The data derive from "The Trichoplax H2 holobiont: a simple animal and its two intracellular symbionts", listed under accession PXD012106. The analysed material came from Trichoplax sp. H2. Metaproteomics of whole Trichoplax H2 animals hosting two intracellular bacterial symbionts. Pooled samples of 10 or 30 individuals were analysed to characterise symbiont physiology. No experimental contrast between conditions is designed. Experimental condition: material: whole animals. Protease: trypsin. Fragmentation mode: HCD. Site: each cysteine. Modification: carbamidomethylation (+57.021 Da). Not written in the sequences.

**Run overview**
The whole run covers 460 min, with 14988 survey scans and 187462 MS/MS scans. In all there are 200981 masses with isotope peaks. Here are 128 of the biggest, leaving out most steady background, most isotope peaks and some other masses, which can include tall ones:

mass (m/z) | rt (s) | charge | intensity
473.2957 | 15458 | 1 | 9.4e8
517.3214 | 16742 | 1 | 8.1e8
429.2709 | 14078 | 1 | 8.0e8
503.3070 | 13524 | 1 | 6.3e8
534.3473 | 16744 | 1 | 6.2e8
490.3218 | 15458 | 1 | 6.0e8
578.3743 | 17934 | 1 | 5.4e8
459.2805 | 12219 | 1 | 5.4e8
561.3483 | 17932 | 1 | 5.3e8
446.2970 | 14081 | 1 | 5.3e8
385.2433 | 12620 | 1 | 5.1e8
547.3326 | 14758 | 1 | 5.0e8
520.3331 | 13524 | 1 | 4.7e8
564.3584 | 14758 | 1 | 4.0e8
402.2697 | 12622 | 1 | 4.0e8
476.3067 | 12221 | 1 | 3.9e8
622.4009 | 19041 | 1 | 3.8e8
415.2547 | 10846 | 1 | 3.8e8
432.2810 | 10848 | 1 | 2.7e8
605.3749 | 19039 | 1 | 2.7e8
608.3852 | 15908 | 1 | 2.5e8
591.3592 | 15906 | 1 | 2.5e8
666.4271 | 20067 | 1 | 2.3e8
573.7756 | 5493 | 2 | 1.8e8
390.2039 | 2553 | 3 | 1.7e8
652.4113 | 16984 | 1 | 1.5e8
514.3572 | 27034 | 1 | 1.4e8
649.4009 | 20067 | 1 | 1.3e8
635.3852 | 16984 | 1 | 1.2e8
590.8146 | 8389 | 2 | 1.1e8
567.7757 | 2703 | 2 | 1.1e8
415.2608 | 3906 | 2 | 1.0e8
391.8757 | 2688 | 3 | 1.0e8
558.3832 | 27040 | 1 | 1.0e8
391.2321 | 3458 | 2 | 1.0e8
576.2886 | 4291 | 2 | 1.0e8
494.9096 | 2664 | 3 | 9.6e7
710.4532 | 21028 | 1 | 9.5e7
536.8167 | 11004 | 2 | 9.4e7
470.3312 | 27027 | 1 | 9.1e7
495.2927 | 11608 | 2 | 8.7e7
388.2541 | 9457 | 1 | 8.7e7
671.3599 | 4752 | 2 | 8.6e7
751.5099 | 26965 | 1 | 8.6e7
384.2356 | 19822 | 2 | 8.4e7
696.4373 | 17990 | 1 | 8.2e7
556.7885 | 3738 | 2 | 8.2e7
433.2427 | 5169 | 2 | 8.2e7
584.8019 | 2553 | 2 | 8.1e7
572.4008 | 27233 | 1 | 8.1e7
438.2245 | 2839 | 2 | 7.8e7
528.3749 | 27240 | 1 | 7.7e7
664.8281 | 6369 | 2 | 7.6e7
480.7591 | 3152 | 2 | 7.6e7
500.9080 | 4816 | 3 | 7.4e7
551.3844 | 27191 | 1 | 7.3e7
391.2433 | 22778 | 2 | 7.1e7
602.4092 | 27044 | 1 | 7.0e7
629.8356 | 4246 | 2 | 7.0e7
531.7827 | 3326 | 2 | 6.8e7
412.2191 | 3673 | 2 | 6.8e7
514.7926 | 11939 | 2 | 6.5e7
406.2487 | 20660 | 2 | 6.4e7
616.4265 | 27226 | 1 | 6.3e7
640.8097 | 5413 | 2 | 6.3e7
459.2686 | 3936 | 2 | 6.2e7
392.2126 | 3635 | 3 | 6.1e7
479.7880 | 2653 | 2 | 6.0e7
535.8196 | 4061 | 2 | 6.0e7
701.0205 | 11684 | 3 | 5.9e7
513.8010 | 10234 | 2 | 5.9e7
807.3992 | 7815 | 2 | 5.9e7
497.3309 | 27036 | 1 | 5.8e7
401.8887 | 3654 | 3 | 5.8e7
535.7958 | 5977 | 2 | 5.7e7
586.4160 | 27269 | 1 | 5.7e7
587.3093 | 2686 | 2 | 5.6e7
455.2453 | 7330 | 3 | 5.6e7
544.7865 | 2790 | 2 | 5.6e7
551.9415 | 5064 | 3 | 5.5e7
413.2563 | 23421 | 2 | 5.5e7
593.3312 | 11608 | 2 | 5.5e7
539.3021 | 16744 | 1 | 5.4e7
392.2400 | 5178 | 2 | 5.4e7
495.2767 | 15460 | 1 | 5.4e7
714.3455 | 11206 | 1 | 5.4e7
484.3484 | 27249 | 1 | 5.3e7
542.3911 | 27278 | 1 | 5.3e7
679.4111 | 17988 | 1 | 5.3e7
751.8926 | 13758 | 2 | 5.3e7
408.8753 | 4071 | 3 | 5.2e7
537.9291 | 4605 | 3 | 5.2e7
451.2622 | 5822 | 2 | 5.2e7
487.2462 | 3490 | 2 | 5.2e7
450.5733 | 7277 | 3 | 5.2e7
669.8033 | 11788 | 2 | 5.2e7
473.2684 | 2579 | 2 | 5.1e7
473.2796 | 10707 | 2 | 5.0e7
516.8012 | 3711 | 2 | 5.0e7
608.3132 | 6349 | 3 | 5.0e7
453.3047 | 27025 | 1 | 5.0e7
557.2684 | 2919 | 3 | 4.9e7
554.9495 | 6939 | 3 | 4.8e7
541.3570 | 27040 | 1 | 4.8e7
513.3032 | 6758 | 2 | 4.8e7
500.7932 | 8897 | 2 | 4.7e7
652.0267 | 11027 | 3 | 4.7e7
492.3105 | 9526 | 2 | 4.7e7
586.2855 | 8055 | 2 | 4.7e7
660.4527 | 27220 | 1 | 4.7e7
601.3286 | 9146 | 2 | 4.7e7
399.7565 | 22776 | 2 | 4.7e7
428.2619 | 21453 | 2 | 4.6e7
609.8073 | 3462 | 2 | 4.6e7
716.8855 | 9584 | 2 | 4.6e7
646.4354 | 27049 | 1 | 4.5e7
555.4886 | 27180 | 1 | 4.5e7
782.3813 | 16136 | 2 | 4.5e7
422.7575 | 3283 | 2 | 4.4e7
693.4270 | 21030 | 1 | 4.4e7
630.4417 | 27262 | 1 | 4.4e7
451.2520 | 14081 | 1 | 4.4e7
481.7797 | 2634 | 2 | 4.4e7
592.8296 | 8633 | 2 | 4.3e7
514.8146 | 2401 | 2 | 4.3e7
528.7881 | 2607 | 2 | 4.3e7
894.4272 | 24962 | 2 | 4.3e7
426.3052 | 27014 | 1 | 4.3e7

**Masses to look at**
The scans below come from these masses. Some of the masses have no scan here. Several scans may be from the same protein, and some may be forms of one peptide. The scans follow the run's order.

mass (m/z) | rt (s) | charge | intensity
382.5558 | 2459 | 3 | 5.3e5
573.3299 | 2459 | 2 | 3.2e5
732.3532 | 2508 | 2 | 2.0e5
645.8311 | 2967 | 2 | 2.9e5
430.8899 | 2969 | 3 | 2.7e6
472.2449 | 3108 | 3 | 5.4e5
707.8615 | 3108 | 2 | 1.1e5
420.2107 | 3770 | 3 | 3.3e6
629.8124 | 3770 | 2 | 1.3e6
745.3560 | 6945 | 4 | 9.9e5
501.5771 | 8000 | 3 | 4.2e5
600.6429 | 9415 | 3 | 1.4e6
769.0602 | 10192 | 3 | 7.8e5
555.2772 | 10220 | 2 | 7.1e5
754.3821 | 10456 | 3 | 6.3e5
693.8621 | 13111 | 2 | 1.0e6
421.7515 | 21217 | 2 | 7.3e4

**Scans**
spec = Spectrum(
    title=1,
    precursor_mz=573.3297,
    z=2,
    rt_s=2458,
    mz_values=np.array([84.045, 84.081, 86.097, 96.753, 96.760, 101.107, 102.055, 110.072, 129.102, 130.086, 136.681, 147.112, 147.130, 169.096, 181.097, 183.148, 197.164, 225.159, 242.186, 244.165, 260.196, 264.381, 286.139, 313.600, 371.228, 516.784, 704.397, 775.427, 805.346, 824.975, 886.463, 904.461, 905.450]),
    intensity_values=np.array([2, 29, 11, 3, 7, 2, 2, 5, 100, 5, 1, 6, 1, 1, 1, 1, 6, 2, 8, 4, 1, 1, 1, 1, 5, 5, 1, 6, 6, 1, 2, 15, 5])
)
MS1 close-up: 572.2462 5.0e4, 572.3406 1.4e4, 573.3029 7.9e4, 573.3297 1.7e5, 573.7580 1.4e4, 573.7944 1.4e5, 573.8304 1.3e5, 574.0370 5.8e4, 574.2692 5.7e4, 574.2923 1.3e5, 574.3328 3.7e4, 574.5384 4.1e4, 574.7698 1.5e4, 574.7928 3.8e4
Possible peptides:
  LKEATQNTIK (prob. 0.99)
From: LysM domain-containing protein (TRIADDRAFT_54554, B3RSC9, Trichoplax adhaerens)
Ion assignments: {"y(1)": 147.112, "y(2)": 260.196, "y(6)": 704.397, "y(7)": 775.427, "y(8)": 904.461, "y(9)++": 516.784, "b(2)": 242.186, "b(3)": 371.228, "b(8)": 886.463, "y(1)-H2O": 129.102, "y(1)-NH3": 130.086, "b(2)-NH3": 225.159, "imm(E-H2O)": 84.045, "imm(K-NH3)": 84.081, "imm(L/I)": 86.097, "imm(K)": 101.107, "imm(E)": 102.055}

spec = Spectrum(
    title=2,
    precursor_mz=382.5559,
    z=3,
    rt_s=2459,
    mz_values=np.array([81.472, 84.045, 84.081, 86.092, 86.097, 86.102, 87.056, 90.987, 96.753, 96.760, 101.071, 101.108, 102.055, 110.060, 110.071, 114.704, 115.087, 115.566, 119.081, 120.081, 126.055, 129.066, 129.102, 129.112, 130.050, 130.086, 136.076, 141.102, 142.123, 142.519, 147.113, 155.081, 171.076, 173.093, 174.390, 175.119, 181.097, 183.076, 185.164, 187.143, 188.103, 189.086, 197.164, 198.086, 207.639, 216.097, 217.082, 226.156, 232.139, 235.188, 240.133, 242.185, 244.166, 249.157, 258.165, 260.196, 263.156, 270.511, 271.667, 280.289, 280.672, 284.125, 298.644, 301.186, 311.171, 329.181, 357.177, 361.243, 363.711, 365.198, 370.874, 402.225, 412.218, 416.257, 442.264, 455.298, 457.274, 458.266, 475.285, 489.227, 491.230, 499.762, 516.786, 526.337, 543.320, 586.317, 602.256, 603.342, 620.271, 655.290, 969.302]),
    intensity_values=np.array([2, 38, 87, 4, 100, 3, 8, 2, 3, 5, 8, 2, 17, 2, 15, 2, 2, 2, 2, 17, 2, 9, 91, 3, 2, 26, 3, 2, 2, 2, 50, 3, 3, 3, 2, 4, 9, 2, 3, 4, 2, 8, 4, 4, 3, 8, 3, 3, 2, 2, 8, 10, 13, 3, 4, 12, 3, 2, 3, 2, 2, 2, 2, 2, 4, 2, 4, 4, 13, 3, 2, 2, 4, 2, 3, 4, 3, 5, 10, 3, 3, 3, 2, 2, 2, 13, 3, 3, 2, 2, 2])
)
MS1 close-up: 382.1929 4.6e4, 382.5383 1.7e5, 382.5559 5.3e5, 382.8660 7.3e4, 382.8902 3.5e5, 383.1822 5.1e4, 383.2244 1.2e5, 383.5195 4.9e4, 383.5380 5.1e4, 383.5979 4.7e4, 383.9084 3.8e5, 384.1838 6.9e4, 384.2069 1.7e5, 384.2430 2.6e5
The same neutral mass as scan 1, at another charge and at about the same time. The peaks in common include that scan's b(2), y(1), y(2) and y(9)++.
Possible peptides:
  LKEATQNTIK (prob. 0.99)
From: LysM domain-containing protein (TRIADDRAFT_54554, B3RSC9, Trichoplax adhaerens)
Ion assignments: {"y(1)": 147.113, "y(2)": 260.196, "y(3)": 361.243, "y(4)": 475.285, "y(5)": 603.342, "y(9)++": 516.786, "b(2)": 242.185, "b(4)": 442.264, "y(1)-H2O": 129.102, "y(1)-NH3": 130.086, "y(4)-H2O": 457.274, "y(5)-NH3": 586.317, "b(5)-H2O++": 263.156, "internal-KEA-H2O": 311.171, "internal-KEA": 329.181, "imm(E-H2O)": 84.045, "imm(K-NH3)": 84.081, "imm(L/I)": 86.097, "imm(N)": 87.056, "imm(Q)": 101.071, "imm(K)": 101.108, "imm(E)": 102.055}

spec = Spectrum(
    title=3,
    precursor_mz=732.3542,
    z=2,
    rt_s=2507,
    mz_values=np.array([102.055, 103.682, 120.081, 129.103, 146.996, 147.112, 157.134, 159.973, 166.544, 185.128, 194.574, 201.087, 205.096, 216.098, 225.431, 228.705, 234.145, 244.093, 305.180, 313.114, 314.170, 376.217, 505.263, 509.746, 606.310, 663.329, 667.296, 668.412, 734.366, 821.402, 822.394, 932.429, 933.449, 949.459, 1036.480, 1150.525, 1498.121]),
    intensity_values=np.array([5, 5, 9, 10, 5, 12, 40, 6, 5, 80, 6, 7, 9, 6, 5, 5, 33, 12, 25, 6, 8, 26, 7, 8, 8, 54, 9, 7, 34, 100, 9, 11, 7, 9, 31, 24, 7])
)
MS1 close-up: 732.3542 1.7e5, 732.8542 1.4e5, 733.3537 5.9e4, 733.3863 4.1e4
Possible peptides:
  LAENSQSAGTEAASK (prob. 0.99)
From: non-specific serine/threonine protein kinase (TRIADDRAFT_57612, B3RZX8, Trichoplax adhaerens)
Ion assignments: {"y(1)": 147.112, "y(2)": 234.145, "y(3)": 305.180, "y(4)": 376.217, "y(5)": 505.263, "y(6)": 606.310, "y(7)": 663.329, "y(8)": 734.366, "y(9)": 821.402, "y(10)": 949.459, "y(11)": 1036.480, "y(12)": 1150.525, "b(2)": 185.128, "b(3)": 314.170, "y(1)-H2O": 129.103, "y(10)-NH3": 932.429, "y(11)-H2O++": 509.746, "y(14)-NH3++": 667.296, "a(2)": 157.134, "internal-AE": 201.087, "internal-SQ": 216.098, "internal-EN": 244.093, "imm(E)": 102.055}

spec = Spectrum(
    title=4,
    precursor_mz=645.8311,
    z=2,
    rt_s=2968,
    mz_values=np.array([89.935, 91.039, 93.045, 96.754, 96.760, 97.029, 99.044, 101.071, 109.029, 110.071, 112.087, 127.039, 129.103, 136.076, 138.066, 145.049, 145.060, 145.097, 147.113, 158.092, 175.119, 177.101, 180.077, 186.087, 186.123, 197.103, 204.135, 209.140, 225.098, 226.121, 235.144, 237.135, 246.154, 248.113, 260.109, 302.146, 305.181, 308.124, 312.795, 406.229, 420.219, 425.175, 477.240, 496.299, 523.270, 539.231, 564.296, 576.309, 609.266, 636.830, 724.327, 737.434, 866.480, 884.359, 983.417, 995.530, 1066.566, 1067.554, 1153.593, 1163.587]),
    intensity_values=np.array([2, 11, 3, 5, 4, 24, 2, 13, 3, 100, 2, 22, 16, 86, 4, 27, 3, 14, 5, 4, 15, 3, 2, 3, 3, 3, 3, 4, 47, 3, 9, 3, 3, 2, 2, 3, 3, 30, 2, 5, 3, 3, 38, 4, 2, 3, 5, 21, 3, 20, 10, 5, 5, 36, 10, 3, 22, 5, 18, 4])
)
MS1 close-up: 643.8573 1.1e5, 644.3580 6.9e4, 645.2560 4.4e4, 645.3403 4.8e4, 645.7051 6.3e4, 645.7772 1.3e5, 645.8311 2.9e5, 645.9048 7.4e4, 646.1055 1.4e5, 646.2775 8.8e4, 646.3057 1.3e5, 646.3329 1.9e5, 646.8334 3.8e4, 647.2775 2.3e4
Possible peptides:
  HSAEEIQHIAR (prob. 0.99)
From: GST C-terminal domain-containing protein (TRIADDRAFT_28700, B3S4C6, Trichoplax adhaerens)
Ion assignments: {"y(1)": 175.119, "y(2)": 246.154, "y(4)": 496.299, "y(6)": 737.434, "y(7)": 866.480, "y(8)": 995.530, "y(9)": 1066.566, "y(10)": 1153.593, "b(2)": 225.098, "b(4)": 425.175, "y(1)-NH3": 158.092, "a(2)": 197.103, "parent-H2O++": 636.830, "imm(Q)": 101.071, "imm(H)": 110.071, "imm(R-NH3)": 112.087}
Probable second peptide in the scan: SGYVCCGTTTGK [z=2] - b(2) 145.060, y(1) 147.113, y(2) 204.135, y(3) 305.181, b(3) 308.124, y(4) 406.229, y(6) 564.296, y(7) 724.327, y(8) 884.359

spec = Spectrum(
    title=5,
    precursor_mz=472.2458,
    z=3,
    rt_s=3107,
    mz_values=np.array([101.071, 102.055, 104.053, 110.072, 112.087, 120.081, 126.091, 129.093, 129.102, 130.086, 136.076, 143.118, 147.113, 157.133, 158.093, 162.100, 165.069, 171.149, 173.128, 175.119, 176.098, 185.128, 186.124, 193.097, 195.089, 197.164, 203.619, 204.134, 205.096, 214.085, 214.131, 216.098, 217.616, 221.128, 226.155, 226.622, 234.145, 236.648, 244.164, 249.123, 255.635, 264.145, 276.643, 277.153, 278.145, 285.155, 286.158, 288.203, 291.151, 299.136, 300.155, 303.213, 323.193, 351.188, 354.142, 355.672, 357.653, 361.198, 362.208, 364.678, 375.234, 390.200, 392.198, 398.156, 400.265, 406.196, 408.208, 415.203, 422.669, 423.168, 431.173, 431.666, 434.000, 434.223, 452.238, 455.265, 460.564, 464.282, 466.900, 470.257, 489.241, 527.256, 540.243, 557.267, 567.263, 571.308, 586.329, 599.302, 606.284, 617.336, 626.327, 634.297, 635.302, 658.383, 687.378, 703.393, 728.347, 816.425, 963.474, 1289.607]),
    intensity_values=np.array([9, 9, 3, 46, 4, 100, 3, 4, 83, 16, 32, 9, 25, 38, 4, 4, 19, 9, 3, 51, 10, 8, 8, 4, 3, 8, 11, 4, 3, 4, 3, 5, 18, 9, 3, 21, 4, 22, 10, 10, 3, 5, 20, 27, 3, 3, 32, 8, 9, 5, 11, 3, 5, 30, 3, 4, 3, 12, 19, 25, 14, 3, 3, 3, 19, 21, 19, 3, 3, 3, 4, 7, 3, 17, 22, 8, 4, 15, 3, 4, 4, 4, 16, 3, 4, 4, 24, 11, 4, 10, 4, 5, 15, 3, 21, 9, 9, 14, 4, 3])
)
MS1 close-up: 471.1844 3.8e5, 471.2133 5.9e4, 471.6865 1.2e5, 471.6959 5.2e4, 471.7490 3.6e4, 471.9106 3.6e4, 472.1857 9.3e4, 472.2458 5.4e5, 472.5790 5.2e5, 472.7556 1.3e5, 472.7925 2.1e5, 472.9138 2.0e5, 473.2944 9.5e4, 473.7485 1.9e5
Possible peptides:
  RGHTFETNPSIR (prob. 0.99)
From: Nuclear respiratory factor 1 NLS/DNA-binding dimerisation domain-containing protein (TRIADDRAFT_2796, B3S6Y1, Trichoplax adhaerens)
Ion assignments: {"y(1)": 175.119, "y(2)": 288.203, "y(3)": 375.234, "y(4)++": 236.648, "y(5)": 586.329, "y(6)": 687.378, "y(7)": 816.425, "b(2)": 214.131, "b(3)": 351.188, "b(3)++": 176.098, "b(4)": 452.238, "b(4)++": 226.622, "b(5)": 599.302, "b(5)++": 300.155, "b(6)": 728.347, "b(6)++": 364.678, "b(7)++": 415.203, "y(1)-NH3": 158.093, "y(4)-NH3": 455.265, "y(5)-NH3++": 285.155, "b(4)-H2O": 434.223, "b(4)-H2O++": 217.616, "b(5)-H2O++": 291.151, "b(6)-H2O++": 355.672, "b(7)-H2O++": 406.196, "a(3)": 323.193, "a(5)": 571.308, "internal-GH": 195.089, "internal-TN": 216.098, "internal-TF-CO": 221.128, "internal-TF": 249.123, "internal-NPS": 299.136, "imm(E)": 102.055, "imm(H)": 110.072, "imm(R-NH3)": 112.087, "imm(F)": 120.081}

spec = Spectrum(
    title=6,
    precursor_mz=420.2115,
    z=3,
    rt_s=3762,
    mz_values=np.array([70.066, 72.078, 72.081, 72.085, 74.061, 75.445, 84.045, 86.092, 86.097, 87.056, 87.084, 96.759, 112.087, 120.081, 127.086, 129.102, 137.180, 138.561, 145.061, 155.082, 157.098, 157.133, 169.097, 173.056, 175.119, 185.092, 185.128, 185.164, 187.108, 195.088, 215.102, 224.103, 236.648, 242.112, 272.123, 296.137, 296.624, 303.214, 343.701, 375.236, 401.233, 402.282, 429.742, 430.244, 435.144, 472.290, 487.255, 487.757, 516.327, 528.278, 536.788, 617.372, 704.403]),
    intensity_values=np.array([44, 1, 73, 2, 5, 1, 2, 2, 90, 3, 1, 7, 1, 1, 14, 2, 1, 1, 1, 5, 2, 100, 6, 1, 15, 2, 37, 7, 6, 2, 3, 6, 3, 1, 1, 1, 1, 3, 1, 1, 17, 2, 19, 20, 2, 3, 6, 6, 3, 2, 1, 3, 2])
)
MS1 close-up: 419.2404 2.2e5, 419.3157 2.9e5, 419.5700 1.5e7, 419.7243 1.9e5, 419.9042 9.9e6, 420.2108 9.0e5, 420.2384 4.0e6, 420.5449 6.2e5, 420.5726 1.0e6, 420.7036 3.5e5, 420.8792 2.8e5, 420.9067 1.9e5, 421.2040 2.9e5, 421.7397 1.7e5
Compared with scan 5, the neutral mass is about 156.10 Da lighter. Recurring here: that scan's y(1), y(3) and y(4)++. Moved by the same mass: scan 5's b(3) to 195.088 (b(2) here), b(4) to 296.137 (b(3) here).
Possible peptides:
  GHTFETNPSIR (prob. 0.85)
From: Nuclear respiratory factor 1 NLS/DNA-binding dimerisation domain-containing protein (TRIADDRAFT_2796, B3S6Y1, Trichoplax adhaerens)
Ion assignments: {"y(1)": 175.119, "y(3)": 375.236, "y(4)": 472.290, "y(4)++": 236.648, "b(2)": 195.088, "b(3)": 296.137, "imm(P)": 70.066, "imm(T)": 74.061, "imm(E-H2O)": 84.045, "imm(L/I)": 86.097, "imm(N)": 87.056, "imm(R-NH3)": 112.087, "imm(F)": 120.081}

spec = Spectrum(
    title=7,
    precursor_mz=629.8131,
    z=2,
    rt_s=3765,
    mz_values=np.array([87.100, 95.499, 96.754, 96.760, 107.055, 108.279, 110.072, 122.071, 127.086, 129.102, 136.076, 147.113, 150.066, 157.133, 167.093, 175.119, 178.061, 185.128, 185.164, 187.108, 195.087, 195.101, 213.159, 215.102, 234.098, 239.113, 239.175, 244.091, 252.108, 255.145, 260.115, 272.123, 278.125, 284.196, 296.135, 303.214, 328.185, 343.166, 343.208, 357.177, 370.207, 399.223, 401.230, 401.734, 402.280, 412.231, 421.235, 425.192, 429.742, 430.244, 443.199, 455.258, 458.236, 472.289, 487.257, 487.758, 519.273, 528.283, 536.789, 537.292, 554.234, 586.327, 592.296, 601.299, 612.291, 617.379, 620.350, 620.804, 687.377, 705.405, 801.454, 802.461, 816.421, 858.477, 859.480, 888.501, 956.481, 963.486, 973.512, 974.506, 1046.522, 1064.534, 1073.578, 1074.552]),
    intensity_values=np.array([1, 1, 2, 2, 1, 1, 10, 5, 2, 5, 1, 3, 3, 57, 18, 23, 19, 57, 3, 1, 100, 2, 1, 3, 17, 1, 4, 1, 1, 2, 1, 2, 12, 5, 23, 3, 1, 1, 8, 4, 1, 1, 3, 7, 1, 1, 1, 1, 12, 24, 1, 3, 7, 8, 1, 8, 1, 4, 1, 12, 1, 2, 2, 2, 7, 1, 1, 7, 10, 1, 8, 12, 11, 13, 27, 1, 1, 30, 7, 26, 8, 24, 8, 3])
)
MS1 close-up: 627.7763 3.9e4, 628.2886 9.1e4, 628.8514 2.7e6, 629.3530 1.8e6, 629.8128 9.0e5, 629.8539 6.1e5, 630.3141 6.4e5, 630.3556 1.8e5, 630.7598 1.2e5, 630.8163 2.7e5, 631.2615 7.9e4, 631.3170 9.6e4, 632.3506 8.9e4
The same neutral mass as scan 6, at another charge and at about the same time. Shared peaks include that scan's b(2), b(3), y(1) and y(4).
Possible peptides:
  GHTFETNPSIR (prob. 0.99)
From: Nuclear respiratory factor 1 NLS/DNA-binding dimerisation domain-containing protein (TRIADDRAFT_2796, B3S6Y1, Trichoplax adhaerens)
Ion assignments: {"y(1)": 175.119, "y(4)": 472.289, "y(5)": 586.327, "y(6)": 687.377, "y(7)": 816.421, "y(8)": 963.486, "y(9)": 1064.534, "y(10)++": 601.299, "b(2)": 195.087, "b(3)": 296.135, "b(4)": 443.199, "y(4)-NH3": 455.258, "y(9)-H2O": 1046.522, "y(10)-H2O++": 592.296, "b(3)-H2O": 278.125, "b(4)-H2O": 425.192, "b(5)-H2O": 554.234, "a(2)": 167.093, "parent-H2O++": 620.804, "internal-HT": 239.113, "imm(H)": 110.072}
Probable second peptide in the scan: ALVDGPSTNVKR [z=2] - b(2) 185.128, b(3) 284.196, y(2) 303.214, b(4) 399.223, y(3) 402.280, y(7) 801.454, y(8) 858.477

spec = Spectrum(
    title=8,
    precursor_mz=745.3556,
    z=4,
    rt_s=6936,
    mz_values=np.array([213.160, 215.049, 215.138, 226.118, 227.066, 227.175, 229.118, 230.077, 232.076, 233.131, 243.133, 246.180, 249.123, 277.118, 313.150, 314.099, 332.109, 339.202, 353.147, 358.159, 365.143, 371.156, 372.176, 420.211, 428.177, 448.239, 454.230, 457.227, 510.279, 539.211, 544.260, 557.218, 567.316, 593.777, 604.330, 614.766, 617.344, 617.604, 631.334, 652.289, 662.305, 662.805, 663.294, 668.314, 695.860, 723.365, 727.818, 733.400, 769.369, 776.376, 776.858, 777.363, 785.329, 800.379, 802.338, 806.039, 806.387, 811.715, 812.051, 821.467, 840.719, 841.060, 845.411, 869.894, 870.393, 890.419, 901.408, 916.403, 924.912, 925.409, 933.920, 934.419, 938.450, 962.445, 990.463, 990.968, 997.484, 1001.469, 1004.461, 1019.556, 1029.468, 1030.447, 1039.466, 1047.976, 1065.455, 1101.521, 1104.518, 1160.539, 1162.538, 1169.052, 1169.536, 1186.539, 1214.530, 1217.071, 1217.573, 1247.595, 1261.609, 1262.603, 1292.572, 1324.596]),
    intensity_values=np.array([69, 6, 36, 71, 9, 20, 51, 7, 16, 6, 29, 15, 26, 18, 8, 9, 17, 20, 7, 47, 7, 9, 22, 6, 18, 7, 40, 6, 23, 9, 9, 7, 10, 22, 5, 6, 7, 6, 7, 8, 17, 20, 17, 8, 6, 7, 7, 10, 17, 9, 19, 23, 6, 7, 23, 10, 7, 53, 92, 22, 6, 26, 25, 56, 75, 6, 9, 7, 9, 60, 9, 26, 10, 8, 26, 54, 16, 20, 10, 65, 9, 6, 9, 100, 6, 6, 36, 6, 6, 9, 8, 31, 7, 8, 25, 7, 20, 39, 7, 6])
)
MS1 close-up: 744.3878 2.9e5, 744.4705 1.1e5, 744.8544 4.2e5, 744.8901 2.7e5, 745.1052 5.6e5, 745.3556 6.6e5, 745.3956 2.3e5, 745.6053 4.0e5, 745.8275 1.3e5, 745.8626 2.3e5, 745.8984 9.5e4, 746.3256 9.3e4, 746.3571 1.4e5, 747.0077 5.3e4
Possible peptides:
  IVEDSPQIDIQGETQHHSSEEQQSVR via the M+2 peak (prob. 0.99)
From: DNA-directed RNA polymerase subunit beta (TRIADDRAFT_58512, B3S2W9, Trichoplax adhaerens)
Ion assignments: {"y(5)": 617.344, "y(8)": 962.445, "y(10)": 1186.539, "y(10)++": 593.777, "y(11)++": 662.305, "y(13)++": 776.858, "y(15)++": 869.894, "y(16)++": 933.920, "y(17)++": 990.463, "y(18)++": 1047.976, "y(19)++": 1104.518, "y(21)++": 1217.071, "y(21)+++": 811.715, "y(22)+++": 840.719, "b(2)": 213.160, "b(4)": 457.227, "b(5)": 544.260, "b(7)": 769.369, "b(9)": 997.484, "y(16)-H2O++": 924.912, "y(16)-NH3++": 925.409, "y(18)-NH3++": 1039.466, "internal-SPQ": 313.150, "internal-EDS-H2O": 314.099, "internal-EDS": 332.109, "internal-PQI": 339.202, "internal-DSPQ": 428.177, "internal-PQID": 454.230, "internal-PQIDI": 567.316, "y(11)++ iso1": 662.805, "y(13)++ iso1": 777.363, "y(21)+++ iso1": 812.051, "y(22)+++ iso1": 841.060, "y(15)++ iso1": 870.393, "y(16)++ iso1": 934.419, "y(17)++ iso1": 990.968, "y(21)++ iso1": 1217.573}

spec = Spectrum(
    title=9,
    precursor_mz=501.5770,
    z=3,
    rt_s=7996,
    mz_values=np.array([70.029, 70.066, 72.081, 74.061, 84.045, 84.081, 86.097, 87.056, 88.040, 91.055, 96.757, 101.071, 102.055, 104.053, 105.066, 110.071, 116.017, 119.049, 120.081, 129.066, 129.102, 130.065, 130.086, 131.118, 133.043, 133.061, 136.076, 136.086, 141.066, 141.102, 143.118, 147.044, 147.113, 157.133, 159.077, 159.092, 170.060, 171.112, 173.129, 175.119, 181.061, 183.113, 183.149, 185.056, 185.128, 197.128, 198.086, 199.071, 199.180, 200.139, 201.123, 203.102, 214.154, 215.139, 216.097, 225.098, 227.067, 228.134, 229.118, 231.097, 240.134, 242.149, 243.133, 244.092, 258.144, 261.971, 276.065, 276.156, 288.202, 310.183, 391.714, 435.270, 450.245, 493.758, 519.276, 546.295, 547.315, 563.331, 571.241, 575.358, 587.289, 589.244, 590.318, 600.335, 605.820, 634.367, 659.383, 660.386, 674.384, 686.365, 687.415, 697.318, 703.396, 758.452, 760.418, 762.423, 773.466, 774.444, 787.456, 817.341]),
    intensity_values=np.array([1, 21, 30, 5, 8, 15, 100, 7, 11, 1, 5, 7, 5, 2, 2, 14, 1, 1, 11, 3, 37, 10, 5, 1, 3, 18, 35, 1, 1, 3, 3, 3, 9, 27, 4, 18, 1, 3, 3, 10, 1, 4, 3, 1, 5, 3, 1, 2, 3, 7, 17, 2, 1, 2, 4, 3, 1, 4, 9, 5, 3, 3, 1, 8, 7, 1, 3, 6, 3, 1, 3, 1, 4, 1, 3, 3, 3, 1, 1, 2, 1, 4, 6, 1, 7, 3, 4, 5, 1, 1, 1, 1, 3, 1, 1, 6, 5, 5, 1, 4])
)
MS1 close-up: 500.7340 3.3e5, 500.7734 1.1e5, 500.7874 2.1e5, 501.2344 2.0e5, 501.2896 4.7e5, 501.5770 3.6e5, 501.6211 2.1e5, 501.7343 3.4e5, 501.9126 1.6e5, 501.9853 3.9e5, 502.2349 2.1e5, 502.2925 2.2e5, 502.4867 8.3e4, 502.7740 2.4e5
Possible peptides:
  DCQISHGAAQFLR (prob. 0.99)
From: DNA-directed RNA polymerase subunit beta (TRIADDRAFT_58512, B3S2W9, Trichoplax adhaerens)
Ion assignments: {"y(1)": 175.119, "y(2)": 288.202, "y(3)": 435.270, "y(4)": 563.331, "y(5)": 634.367, "y(7)": 762.423, "y(8)++": 450.245, "y(9)++": 493.758, "b(2)": 276.065, "y(11)-NH3++": 605.820, "a(1)": 88.040, "imm(Q-NH3)": 84.045, "imm(L/I)": 86.097, "imm(Q)": 101.071, "imm(H)": 110.071, "imm(F)": 120.081, "imm(C(cam))": 133.043}

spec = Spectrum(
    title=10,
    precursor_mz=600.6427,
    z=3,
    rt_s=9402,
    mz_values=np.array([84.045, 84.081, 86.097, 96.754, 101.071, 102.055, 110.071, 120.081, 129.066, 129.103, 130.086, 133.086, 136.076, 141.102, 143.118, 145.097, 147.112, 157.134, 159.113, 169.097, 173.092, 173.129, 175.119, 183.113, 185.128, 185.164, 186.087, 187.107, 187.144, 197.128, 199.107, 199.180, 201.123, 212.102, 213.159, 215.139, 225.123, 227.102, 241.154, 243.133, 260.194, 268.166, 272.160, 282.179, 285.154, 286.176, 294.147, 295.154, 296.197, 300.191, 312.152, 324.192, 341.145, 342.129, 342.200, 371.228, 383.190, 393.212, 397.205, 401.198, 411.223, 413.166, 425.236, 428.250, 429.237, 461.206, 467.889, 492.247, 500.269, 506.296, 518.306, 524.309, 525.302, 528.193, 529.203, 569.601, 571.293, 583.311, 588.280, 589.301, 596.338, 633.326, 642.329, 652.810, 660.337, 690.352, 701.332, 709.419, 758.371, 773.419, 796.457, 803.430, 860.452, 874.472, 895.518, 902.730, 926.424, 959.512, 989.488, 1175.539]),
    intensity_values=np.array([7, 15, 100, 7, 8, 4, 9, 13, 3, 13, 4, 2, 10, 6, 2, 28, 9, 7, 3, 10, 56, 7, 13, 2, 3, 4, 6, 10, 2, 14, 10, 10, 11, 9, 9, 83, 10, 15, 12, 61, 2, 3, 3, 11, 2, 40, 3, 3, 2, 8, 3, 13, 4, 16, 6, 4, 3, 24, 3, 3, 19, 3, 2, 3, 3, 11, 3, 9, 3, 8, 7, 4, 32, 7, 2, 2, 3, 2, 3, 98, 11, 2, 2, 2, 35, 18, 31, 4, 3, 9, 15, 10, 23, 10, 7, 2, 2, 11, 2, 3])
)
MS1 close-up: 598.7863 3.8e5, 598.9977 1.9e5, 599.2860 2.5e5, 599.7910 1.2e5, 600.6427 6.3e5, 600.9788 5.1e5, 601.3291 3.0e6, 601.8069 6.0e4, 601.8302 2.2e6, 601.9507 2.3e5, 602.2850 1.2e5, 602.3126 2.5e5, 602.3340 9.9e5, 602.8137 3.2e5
Possible peptides:
  TALLPEDADALGDTNKR (prob. 0.99)
From: DNA-directed RNA polymerase subunit beta (TRIADDRAFT_58512, B3S2W9, Trichoplax adhaerens)
Ion assignments: {"y(1)": 175.119, "y(4)": 518.306, "y(5)": 633.326, "y(6)": 690.352, "y(7)": 803.430, "y(8)": 874.472, "y(9)": 989.488, "y(11)++": 588.280, "y(12)++": 652.810, "y(13)++": 701.332, "b(2)": 173.092, "b(3)": 286.176, "y(7)-H2O++": 393.212, "b(3)-H2O": 268.166, "a(2)": 145.097, "internal-PED": 342.129, "internal-PEDA": 413.166, "internal-PEDAD": 528.193, "imm(E-H2O)": 84.045, "imm(K-NH3)": 84.081, "imm(L/I)": 86.097, "imm(E)": 102.055}
Probable second peptide in the scan: EIVSLAPPTM[Oxidation]K [z=2] - y(1) 147.112, b(2) 243.133, y(2) 294.147, b(3) 342.200, b(4) 429.237, y(4) 492.247, y(5) 589.301, y(6) 660.337, y(7) 773.419, y(8) 860.452

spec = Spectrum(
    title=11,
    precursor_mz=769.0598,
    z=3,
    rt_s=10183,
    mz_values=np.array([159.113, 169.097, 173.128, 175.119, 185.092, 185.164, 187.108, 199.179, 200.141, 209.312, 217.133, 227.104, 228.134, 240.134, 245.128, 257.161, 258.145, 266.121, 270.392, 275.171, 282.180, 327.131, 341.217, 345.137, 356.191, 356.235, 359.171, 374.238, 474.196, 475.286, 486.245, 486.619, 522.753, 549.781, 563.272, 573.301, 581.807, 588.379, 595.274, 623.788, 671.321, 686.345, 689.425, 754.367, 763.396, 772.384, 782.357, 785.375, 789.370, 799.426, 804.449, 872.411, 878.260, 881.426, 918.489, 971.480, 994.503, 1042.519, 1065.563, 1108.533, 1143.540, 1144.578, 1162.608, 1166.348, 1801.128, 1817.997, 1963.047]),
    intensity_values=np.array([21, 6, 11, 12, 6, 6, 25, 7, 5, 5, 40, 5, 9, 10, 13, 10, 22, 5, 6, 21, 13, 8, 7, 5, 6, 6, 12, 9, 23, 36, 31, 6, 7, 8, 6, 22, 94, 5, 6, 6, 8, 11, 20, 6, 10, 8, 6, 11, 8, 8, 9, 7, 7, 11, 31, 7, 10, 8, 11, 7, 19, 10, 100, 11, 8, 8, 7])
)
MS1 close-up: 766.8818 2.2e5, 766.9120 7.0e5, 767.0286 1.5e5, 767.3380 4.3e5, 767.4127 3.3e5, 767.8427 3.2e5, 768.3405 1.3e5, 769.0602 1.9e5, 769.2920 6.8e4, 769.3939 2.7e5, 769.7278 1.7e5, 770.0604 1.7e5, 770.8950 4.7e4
Possible peptides:
  VSANKGEIGDATPFNDTLTVQK (prob. 0.99)
From: DNA-directed RNA polymerase subunit beta (TRIADDRAFT_58512, B3S2W9, Trichoplax adhaerens)
Ion assignments: {"y(2)": 275.171, "y(3)": 374.238, "y(4)": 475.286, "y(5)": 588.379, "y(6)": 689.425, "y(7)": 804.449, "y(8)": 918.489, "y(9)": 1065.563, "y(10)": 1162.608, "y(10)++": 581.807, "b(2)": 187.108, "b(3)": 258.145, "b(7)": 686.345, "b(8)": 799.426, "b(10)": 971.480, "b(10)++": 486.245, "b(11)": 1042.519, "y(2)-H2O": 257.161, "y(10)-NH3++": 573.301, "b(2)-H2O": 169.097, "b(3)-H2O": 240.134, "b(12)-H2O++": 563.272, "a(2)": 159.113, "parent-NH3+++": 763.396, "internal-VQ-CO": 200.141, "internal-PF-CO": 217.133, "internal-VQ": 228.134, "internal-PF": 245.128, "internal-PFN": 359.171, "internal-PFND": 474.196}

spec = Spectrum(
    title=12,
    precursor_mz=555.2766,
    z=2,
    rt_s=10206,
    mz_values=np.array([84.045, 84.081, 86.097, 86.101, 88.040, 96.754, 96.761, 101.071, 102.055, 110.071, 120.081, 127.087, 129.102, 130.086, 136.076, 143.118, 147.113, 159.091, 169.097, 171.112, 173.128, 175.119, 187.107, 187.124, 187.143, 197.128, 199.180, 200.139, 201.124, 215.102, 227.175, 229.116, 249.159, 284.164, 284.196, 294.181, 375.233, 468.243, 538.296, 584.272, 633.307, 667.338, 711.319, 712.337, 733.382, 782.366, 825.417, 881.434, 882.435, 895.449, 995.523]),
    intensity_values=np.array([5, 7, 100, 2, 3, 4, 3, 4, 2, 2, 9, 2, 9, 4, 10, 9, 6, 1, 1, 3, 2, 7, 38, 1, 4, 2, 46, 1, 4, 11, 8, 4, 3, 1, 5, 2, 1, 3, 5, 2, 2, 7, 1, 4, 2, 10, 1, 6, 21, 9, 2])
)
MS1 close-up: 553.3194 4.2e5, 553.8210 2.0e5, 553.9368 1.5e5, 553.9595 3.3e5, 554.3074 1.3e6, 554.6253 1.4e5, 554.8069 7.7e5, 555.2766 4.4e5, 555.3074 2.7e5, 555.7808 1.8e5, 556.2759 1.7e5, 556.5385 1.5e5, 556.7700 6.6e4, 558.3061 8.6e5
Possible peptides:
  DVLDEYTVR (prob. 0.99)
From: Nuclear respiratory factor 1 NLS/DNA-binding dimerisation domain-containing protein (TRIADDRAFT_2796, B3S6Y1, Trichoplax adhaerens)
Ion assignments: {"y(1)": 175.119, "y(3)": 375.233, "y(4)": 538.296, "y(5)": 667.338, "y(6)": 782.366, "y(7)": 895.449, "b(2)": 215.102, "a(1)": 88.040, "a(2)": 187.107, "internal-TV-CO": 173.128, "internal-TV": 201.124, "internal-LD": 229.116, "imm(E-H2O)": 84.045, "imm(L/I)": 86.097, "imm(E)": 102.055, "imm(Y)": 136.076}

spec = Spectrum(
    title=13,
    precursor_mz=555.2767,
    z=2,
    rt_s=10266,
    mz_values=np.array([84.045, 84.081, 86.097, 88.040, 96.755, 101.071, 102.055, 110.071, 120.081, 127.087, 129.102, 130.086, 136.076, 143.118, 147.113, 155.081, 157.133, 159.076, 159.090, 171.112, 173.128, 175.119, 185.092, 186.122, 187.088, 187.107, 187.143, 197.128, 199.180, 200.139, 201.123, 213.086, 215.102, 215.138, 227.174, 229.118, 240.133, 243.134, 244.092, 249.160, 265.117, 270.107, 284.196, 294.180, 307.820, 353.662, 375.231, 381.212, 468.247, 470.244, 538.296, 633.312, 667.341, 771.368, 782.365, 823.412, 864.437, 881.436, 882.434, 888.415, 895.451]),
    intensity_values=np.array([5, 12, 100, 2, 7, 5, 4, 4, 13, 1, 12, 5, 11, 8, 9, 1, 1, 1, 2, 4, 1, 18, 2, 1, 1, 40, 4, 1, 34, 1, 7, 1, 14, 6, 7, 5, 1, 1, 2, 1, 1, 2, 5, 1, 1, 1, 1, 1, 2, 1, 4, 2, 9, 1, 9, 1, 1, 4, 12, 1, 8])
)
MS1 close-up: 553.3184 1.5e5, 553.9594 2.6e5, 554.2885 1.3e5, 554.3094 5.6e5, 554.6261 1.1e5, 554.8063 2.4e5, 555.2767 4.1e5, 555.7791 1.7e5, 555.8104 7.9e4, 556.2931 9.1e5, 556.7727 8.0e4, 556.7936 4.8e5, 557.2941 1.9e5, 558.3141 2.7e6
The same precursor as scan 12. Recurring here: that scan's b(2), y(1), y(3), y(4), y(5), y(6) and y(7).
Possible peptides:
  DVLDEYTVR (prob. 0.99)
From: Nuclear respiratory factor 1 NLS/DNA-binding dimerisation domain-containing protein (TRIADDRAFT_2796, B3S6Y1, Trichoplax adhaerens)
Ion assignments: {"y(1)": 175.119, "y(3)": 375.231, "y(4)": 538.296, "y(5)": 667.341, "y(6)": 782.365, "y(7)": 895.451, "b(2)": 215.102, "a(1)": 88.040, "a(2)": 187.107, "internal-TV-CO": 173.128, "internal-TV": 201.123, "internal-LD": 229.118, "internal-YT": 265.117, "imm(E-H2O)": 84.045, "imm(L/I)": 86.097, "imm(E)": 102.055, "imm(Y)": 136.076}
Probable second peptide in the scan: LIGLQDSSFK [z=2] - y(1) 147.113, b(2) 227.174, b(3) 284.196, y(2) 294.180, y(3) 381.212, y(4) 468.247, y(8) 881.436

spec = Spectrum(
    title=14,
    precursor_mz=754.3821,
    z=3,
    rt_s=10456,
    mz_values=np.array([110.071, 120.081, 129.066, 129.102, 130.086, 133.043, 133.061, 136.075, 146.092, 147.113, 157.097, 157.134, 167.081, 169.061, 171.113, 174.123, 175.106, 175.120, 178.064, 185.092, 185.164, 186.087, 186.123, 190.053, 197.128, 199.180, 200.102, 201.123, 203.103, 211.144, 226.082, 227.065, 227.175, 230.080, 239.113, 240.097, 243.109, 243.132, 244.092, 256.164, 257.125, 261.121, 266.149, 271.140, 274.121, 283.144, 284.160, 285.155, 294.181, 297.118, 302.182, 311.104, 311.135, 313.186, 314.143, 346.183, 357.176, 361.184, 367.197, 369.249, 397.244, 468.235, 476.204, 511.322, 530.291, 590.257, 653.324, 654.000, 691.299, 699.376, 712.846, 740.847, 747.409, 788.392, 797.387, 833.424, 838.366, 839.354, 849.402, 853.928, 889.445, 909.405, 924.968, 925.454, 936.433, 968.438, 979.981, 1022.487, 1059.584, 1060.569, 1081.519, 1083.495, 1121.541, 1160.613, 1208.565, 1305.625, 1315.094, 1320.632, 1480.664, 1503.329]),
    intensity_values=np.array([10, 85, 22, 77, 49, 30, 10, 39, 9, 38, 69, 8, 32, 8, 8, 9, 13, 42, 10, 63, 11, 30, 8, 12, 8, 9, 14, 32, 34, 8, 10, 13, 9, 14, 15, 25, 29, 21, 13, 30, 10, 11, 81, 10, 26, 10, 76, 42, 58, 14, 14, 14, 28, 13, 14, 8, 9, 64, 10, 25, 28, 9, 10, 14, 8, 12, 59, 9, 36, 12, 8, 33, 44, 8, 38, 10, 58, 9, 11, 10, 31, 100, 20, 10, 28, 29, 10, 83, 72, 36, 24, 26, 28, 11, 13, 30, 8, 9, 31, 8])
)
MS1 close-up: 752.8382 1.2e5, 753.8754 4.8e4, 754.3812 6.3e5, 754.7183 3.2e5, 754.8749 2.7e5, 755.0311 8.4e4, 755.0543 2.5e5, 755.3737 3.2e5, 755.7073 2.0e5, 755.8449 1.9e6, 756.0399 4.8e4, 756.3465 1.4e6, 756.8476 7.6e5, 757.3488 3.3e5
Possible peptides:
  VGQQAAIICCTPSKPNEIFK (prob. 0.99)
From: Nuclear respiratory factor 1 NLS/DNA-binding dimerisation domain-containing protein (TRIADDRAFT_2796, B3S6Y1, Trichoplax adhaerens)
Ion assignments: {"y(1)": 147.113, "y(2)": 294.181, "y(6)": 747.409, "y(9)": 1059.584, "y(9)++": 530.291, "y(10)": 1160.613, "y(12)": 1480.664, "y(12)++": 740.847, "y(13)++": 797.387, "y(14)++": 853.928, "y(15)++": 889.445, "y(16)++": 924.968, "y(19)++": 1081.519, "b(2)": 157.097, "b(3)": 285.155, "y(1)-NH3": 130.086, "y(13)-H2O++": 788.392, "y(17)-H2O++": 979.981, "b(10)-H2O": 1083.495, "a(2)": 129.102, "internal-AAI": 256.164, "internal-QAA": 271.140, "internal-PSK": 313.186, "internal-GQQ": 314.143, "internal-NEI": 357.176, "internal-AAII": 369.249, "internal-PSKPNE": 653.324, "imm(F)": 120.081, "imm(C(cam))": 133.043}

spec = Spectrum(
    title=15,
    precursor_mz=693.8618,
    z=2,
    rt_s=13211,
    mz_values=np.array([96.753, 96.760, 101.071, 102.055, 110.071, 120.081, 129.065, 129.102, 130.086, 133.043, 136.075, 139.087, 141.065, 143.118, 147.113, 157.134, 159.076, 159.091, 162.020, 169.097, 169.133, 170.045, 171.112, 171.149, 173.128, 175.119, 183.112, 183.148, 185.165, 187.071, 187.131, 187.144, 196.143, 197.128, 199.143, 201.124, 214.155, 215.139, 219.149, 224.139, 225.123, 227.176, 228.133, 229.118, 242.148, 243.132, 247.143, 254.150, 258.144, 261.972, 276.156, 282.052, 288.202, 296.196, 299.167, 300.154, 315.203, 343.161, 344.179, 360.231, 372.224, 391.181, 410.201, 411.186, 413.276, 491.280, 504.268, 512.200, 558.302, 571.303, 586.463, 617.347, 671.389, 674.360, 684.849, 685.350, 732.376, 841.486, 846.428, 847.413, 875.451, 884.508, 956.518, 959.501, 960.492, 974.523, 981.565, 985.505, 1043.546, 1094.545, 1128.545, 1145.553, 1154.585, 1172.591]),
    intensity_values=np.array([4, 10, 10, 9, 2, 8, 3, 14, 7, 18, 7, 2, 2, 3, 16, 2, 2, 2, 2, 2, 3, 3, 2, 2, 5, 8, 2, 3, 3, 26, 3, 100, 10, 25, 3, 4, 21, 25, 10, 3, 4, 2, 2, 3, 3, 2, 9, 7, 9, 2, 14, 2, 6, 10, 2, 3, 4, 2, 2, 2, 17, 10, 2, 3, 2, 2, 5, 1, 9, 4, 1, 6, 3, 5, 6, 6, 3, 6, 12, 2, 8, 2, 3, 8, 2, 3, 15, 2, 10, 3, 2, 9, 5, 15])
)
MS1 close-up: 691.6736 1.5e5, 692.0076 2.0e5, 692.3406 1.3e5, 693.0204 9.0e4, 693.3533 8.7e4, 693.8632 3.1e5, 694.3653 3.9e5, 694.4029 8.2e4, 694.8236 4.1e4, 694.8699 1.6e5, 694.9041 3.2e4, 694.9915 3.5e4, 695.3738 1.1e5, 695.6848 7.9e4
Possible peptides: unknown

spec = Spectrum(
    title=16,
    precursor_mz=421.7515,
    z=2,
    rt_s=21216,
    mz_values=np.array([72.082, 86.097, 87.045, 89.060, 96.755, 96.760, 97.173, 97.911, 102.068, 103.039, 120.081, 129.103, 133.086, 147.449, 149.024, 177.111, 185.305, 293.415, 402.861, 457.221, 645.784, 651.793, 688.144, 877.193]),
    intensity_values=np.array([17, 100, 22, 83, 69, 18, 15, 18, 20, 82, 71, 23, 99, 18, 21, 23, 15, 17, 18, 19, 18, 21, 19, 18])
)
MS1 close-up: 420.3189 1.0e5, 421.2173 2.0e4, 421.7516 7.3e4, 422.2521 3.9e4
Possible peptides:
  KIPDLEK (prob. 0.60)
From: DNA mismatch repair proteins mutS family domain-containing protein (TRIADDRAFT_33687, B3SD12, Trichoplax adhaerens), if the peptide is right
Ion assignments: {"y(1)-H2O": 129.103, "imm(L/I)": 86.097}

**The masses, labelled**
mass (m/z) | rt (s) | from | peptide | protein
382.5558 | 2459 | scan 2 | LKEATQNTIK | LysM domain-containing protein (B3RSC9)
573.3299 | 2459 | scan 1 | LKEATQNTIK | LysM domain-containing protein (B3RSC9)
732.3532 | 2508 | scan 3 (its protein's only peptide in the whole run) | LAENSQSAGTEAASK | non-specific serine/threonine protein kinase (B3RZX8) (rests on one peptide)
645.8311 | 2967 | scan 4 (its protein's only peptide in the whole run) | HSAEEIQHIAR | GST C-terminal domain-containing protein (B3S4C6) (rests on one peptide)
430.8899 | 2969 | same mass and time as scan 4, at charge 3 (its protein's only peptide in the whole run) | HSAEEIQHIAR | GST C-terminal domain-containing protein (B3S4C6) (rests on one peptide)
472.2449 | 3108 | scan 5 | RGHTFETNPSIR | Nuclear respiratory factor 1 NLS/DNA-binding dimerisation domain-containing protein (B3S6Y1)
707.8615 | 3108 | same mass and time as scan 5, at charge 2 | RGHTFETNPSIR | Nuclear respiratory factor 1 NLS/DNA-binding dimerisation domain-containing protein (B3S6Y1)
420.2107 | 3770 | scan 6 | GHTFETNPSIR | Nuclear respiratory factor 1 NLS/DNA-binding dimerisation domain-containing protein (B3S6Y1)
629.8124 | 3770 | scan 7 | GHTFETNPSIR | Nuclear respiratory factor 1 NLS/DNA-binding dimerisation domain-containing protein (B3S6Y1)
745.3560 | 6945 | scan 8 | IVEDSPQIDIQGETQHHSSEEQQSVR via the M+2 peak | DNA-directed RNA polymerase subunit beta (B3S2W9)
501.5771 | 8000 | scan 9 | DCQISHGAAQFLR | DNA-directed RNA polymerase subunit beta (B3S2W9)
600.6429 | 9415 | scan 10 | TALLPEDADALGDTNKR | DNA-directed RNA polymerase subunit beta (B3S2W9)
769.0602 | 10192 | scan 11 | VSANKGEIGDATPFNDTLTVQK | DNA-directed RNA polymerase subunit beta (B3S2W9)
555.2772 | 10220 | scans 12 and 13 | DVLDEYTVR | Nuclear respiratory factor 1 NLS/DNA-binding dimerisation domain-containing protein (B3S6Y1)
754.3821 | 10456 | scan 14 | VGQQAAIICCTPSKPNEIFK | Nuclear respiratory factor 1 NLS/DNA-binding dimerisation domain-containing protein (B3S6Y1)
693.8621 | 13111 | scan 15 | unknown | -
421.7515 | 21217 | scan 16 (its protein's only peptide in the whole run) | KIPDLEK (uncertain) | DNA mismatch repair proteins mutS family domain-containing protein (B3SD12), if the peptide is right (rests on one peptide)

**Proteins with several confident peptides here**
- Scans 5, 6, 7, 12, 13 and 14: 4 peptides of Nuclear respiratory factor 1 NLS/DNA-binding dimerisation domain-containing protein (TRIADDRAFT_2796, B3S6Y1, Trichoplax adhaerens). These scans cover residues 53-64 and 77-105 of its 247 residues.
- Scans 8, 9, 10 and 11: 4 peptides of DNA-directed RNA polymerase subunit beta (TRIADDRAFT_58512, B3S2W9, Trichoplax adhaerens). These scans cover residues 60-85, 858-874, 977-998 and 1080-1092 of its 1196 residues.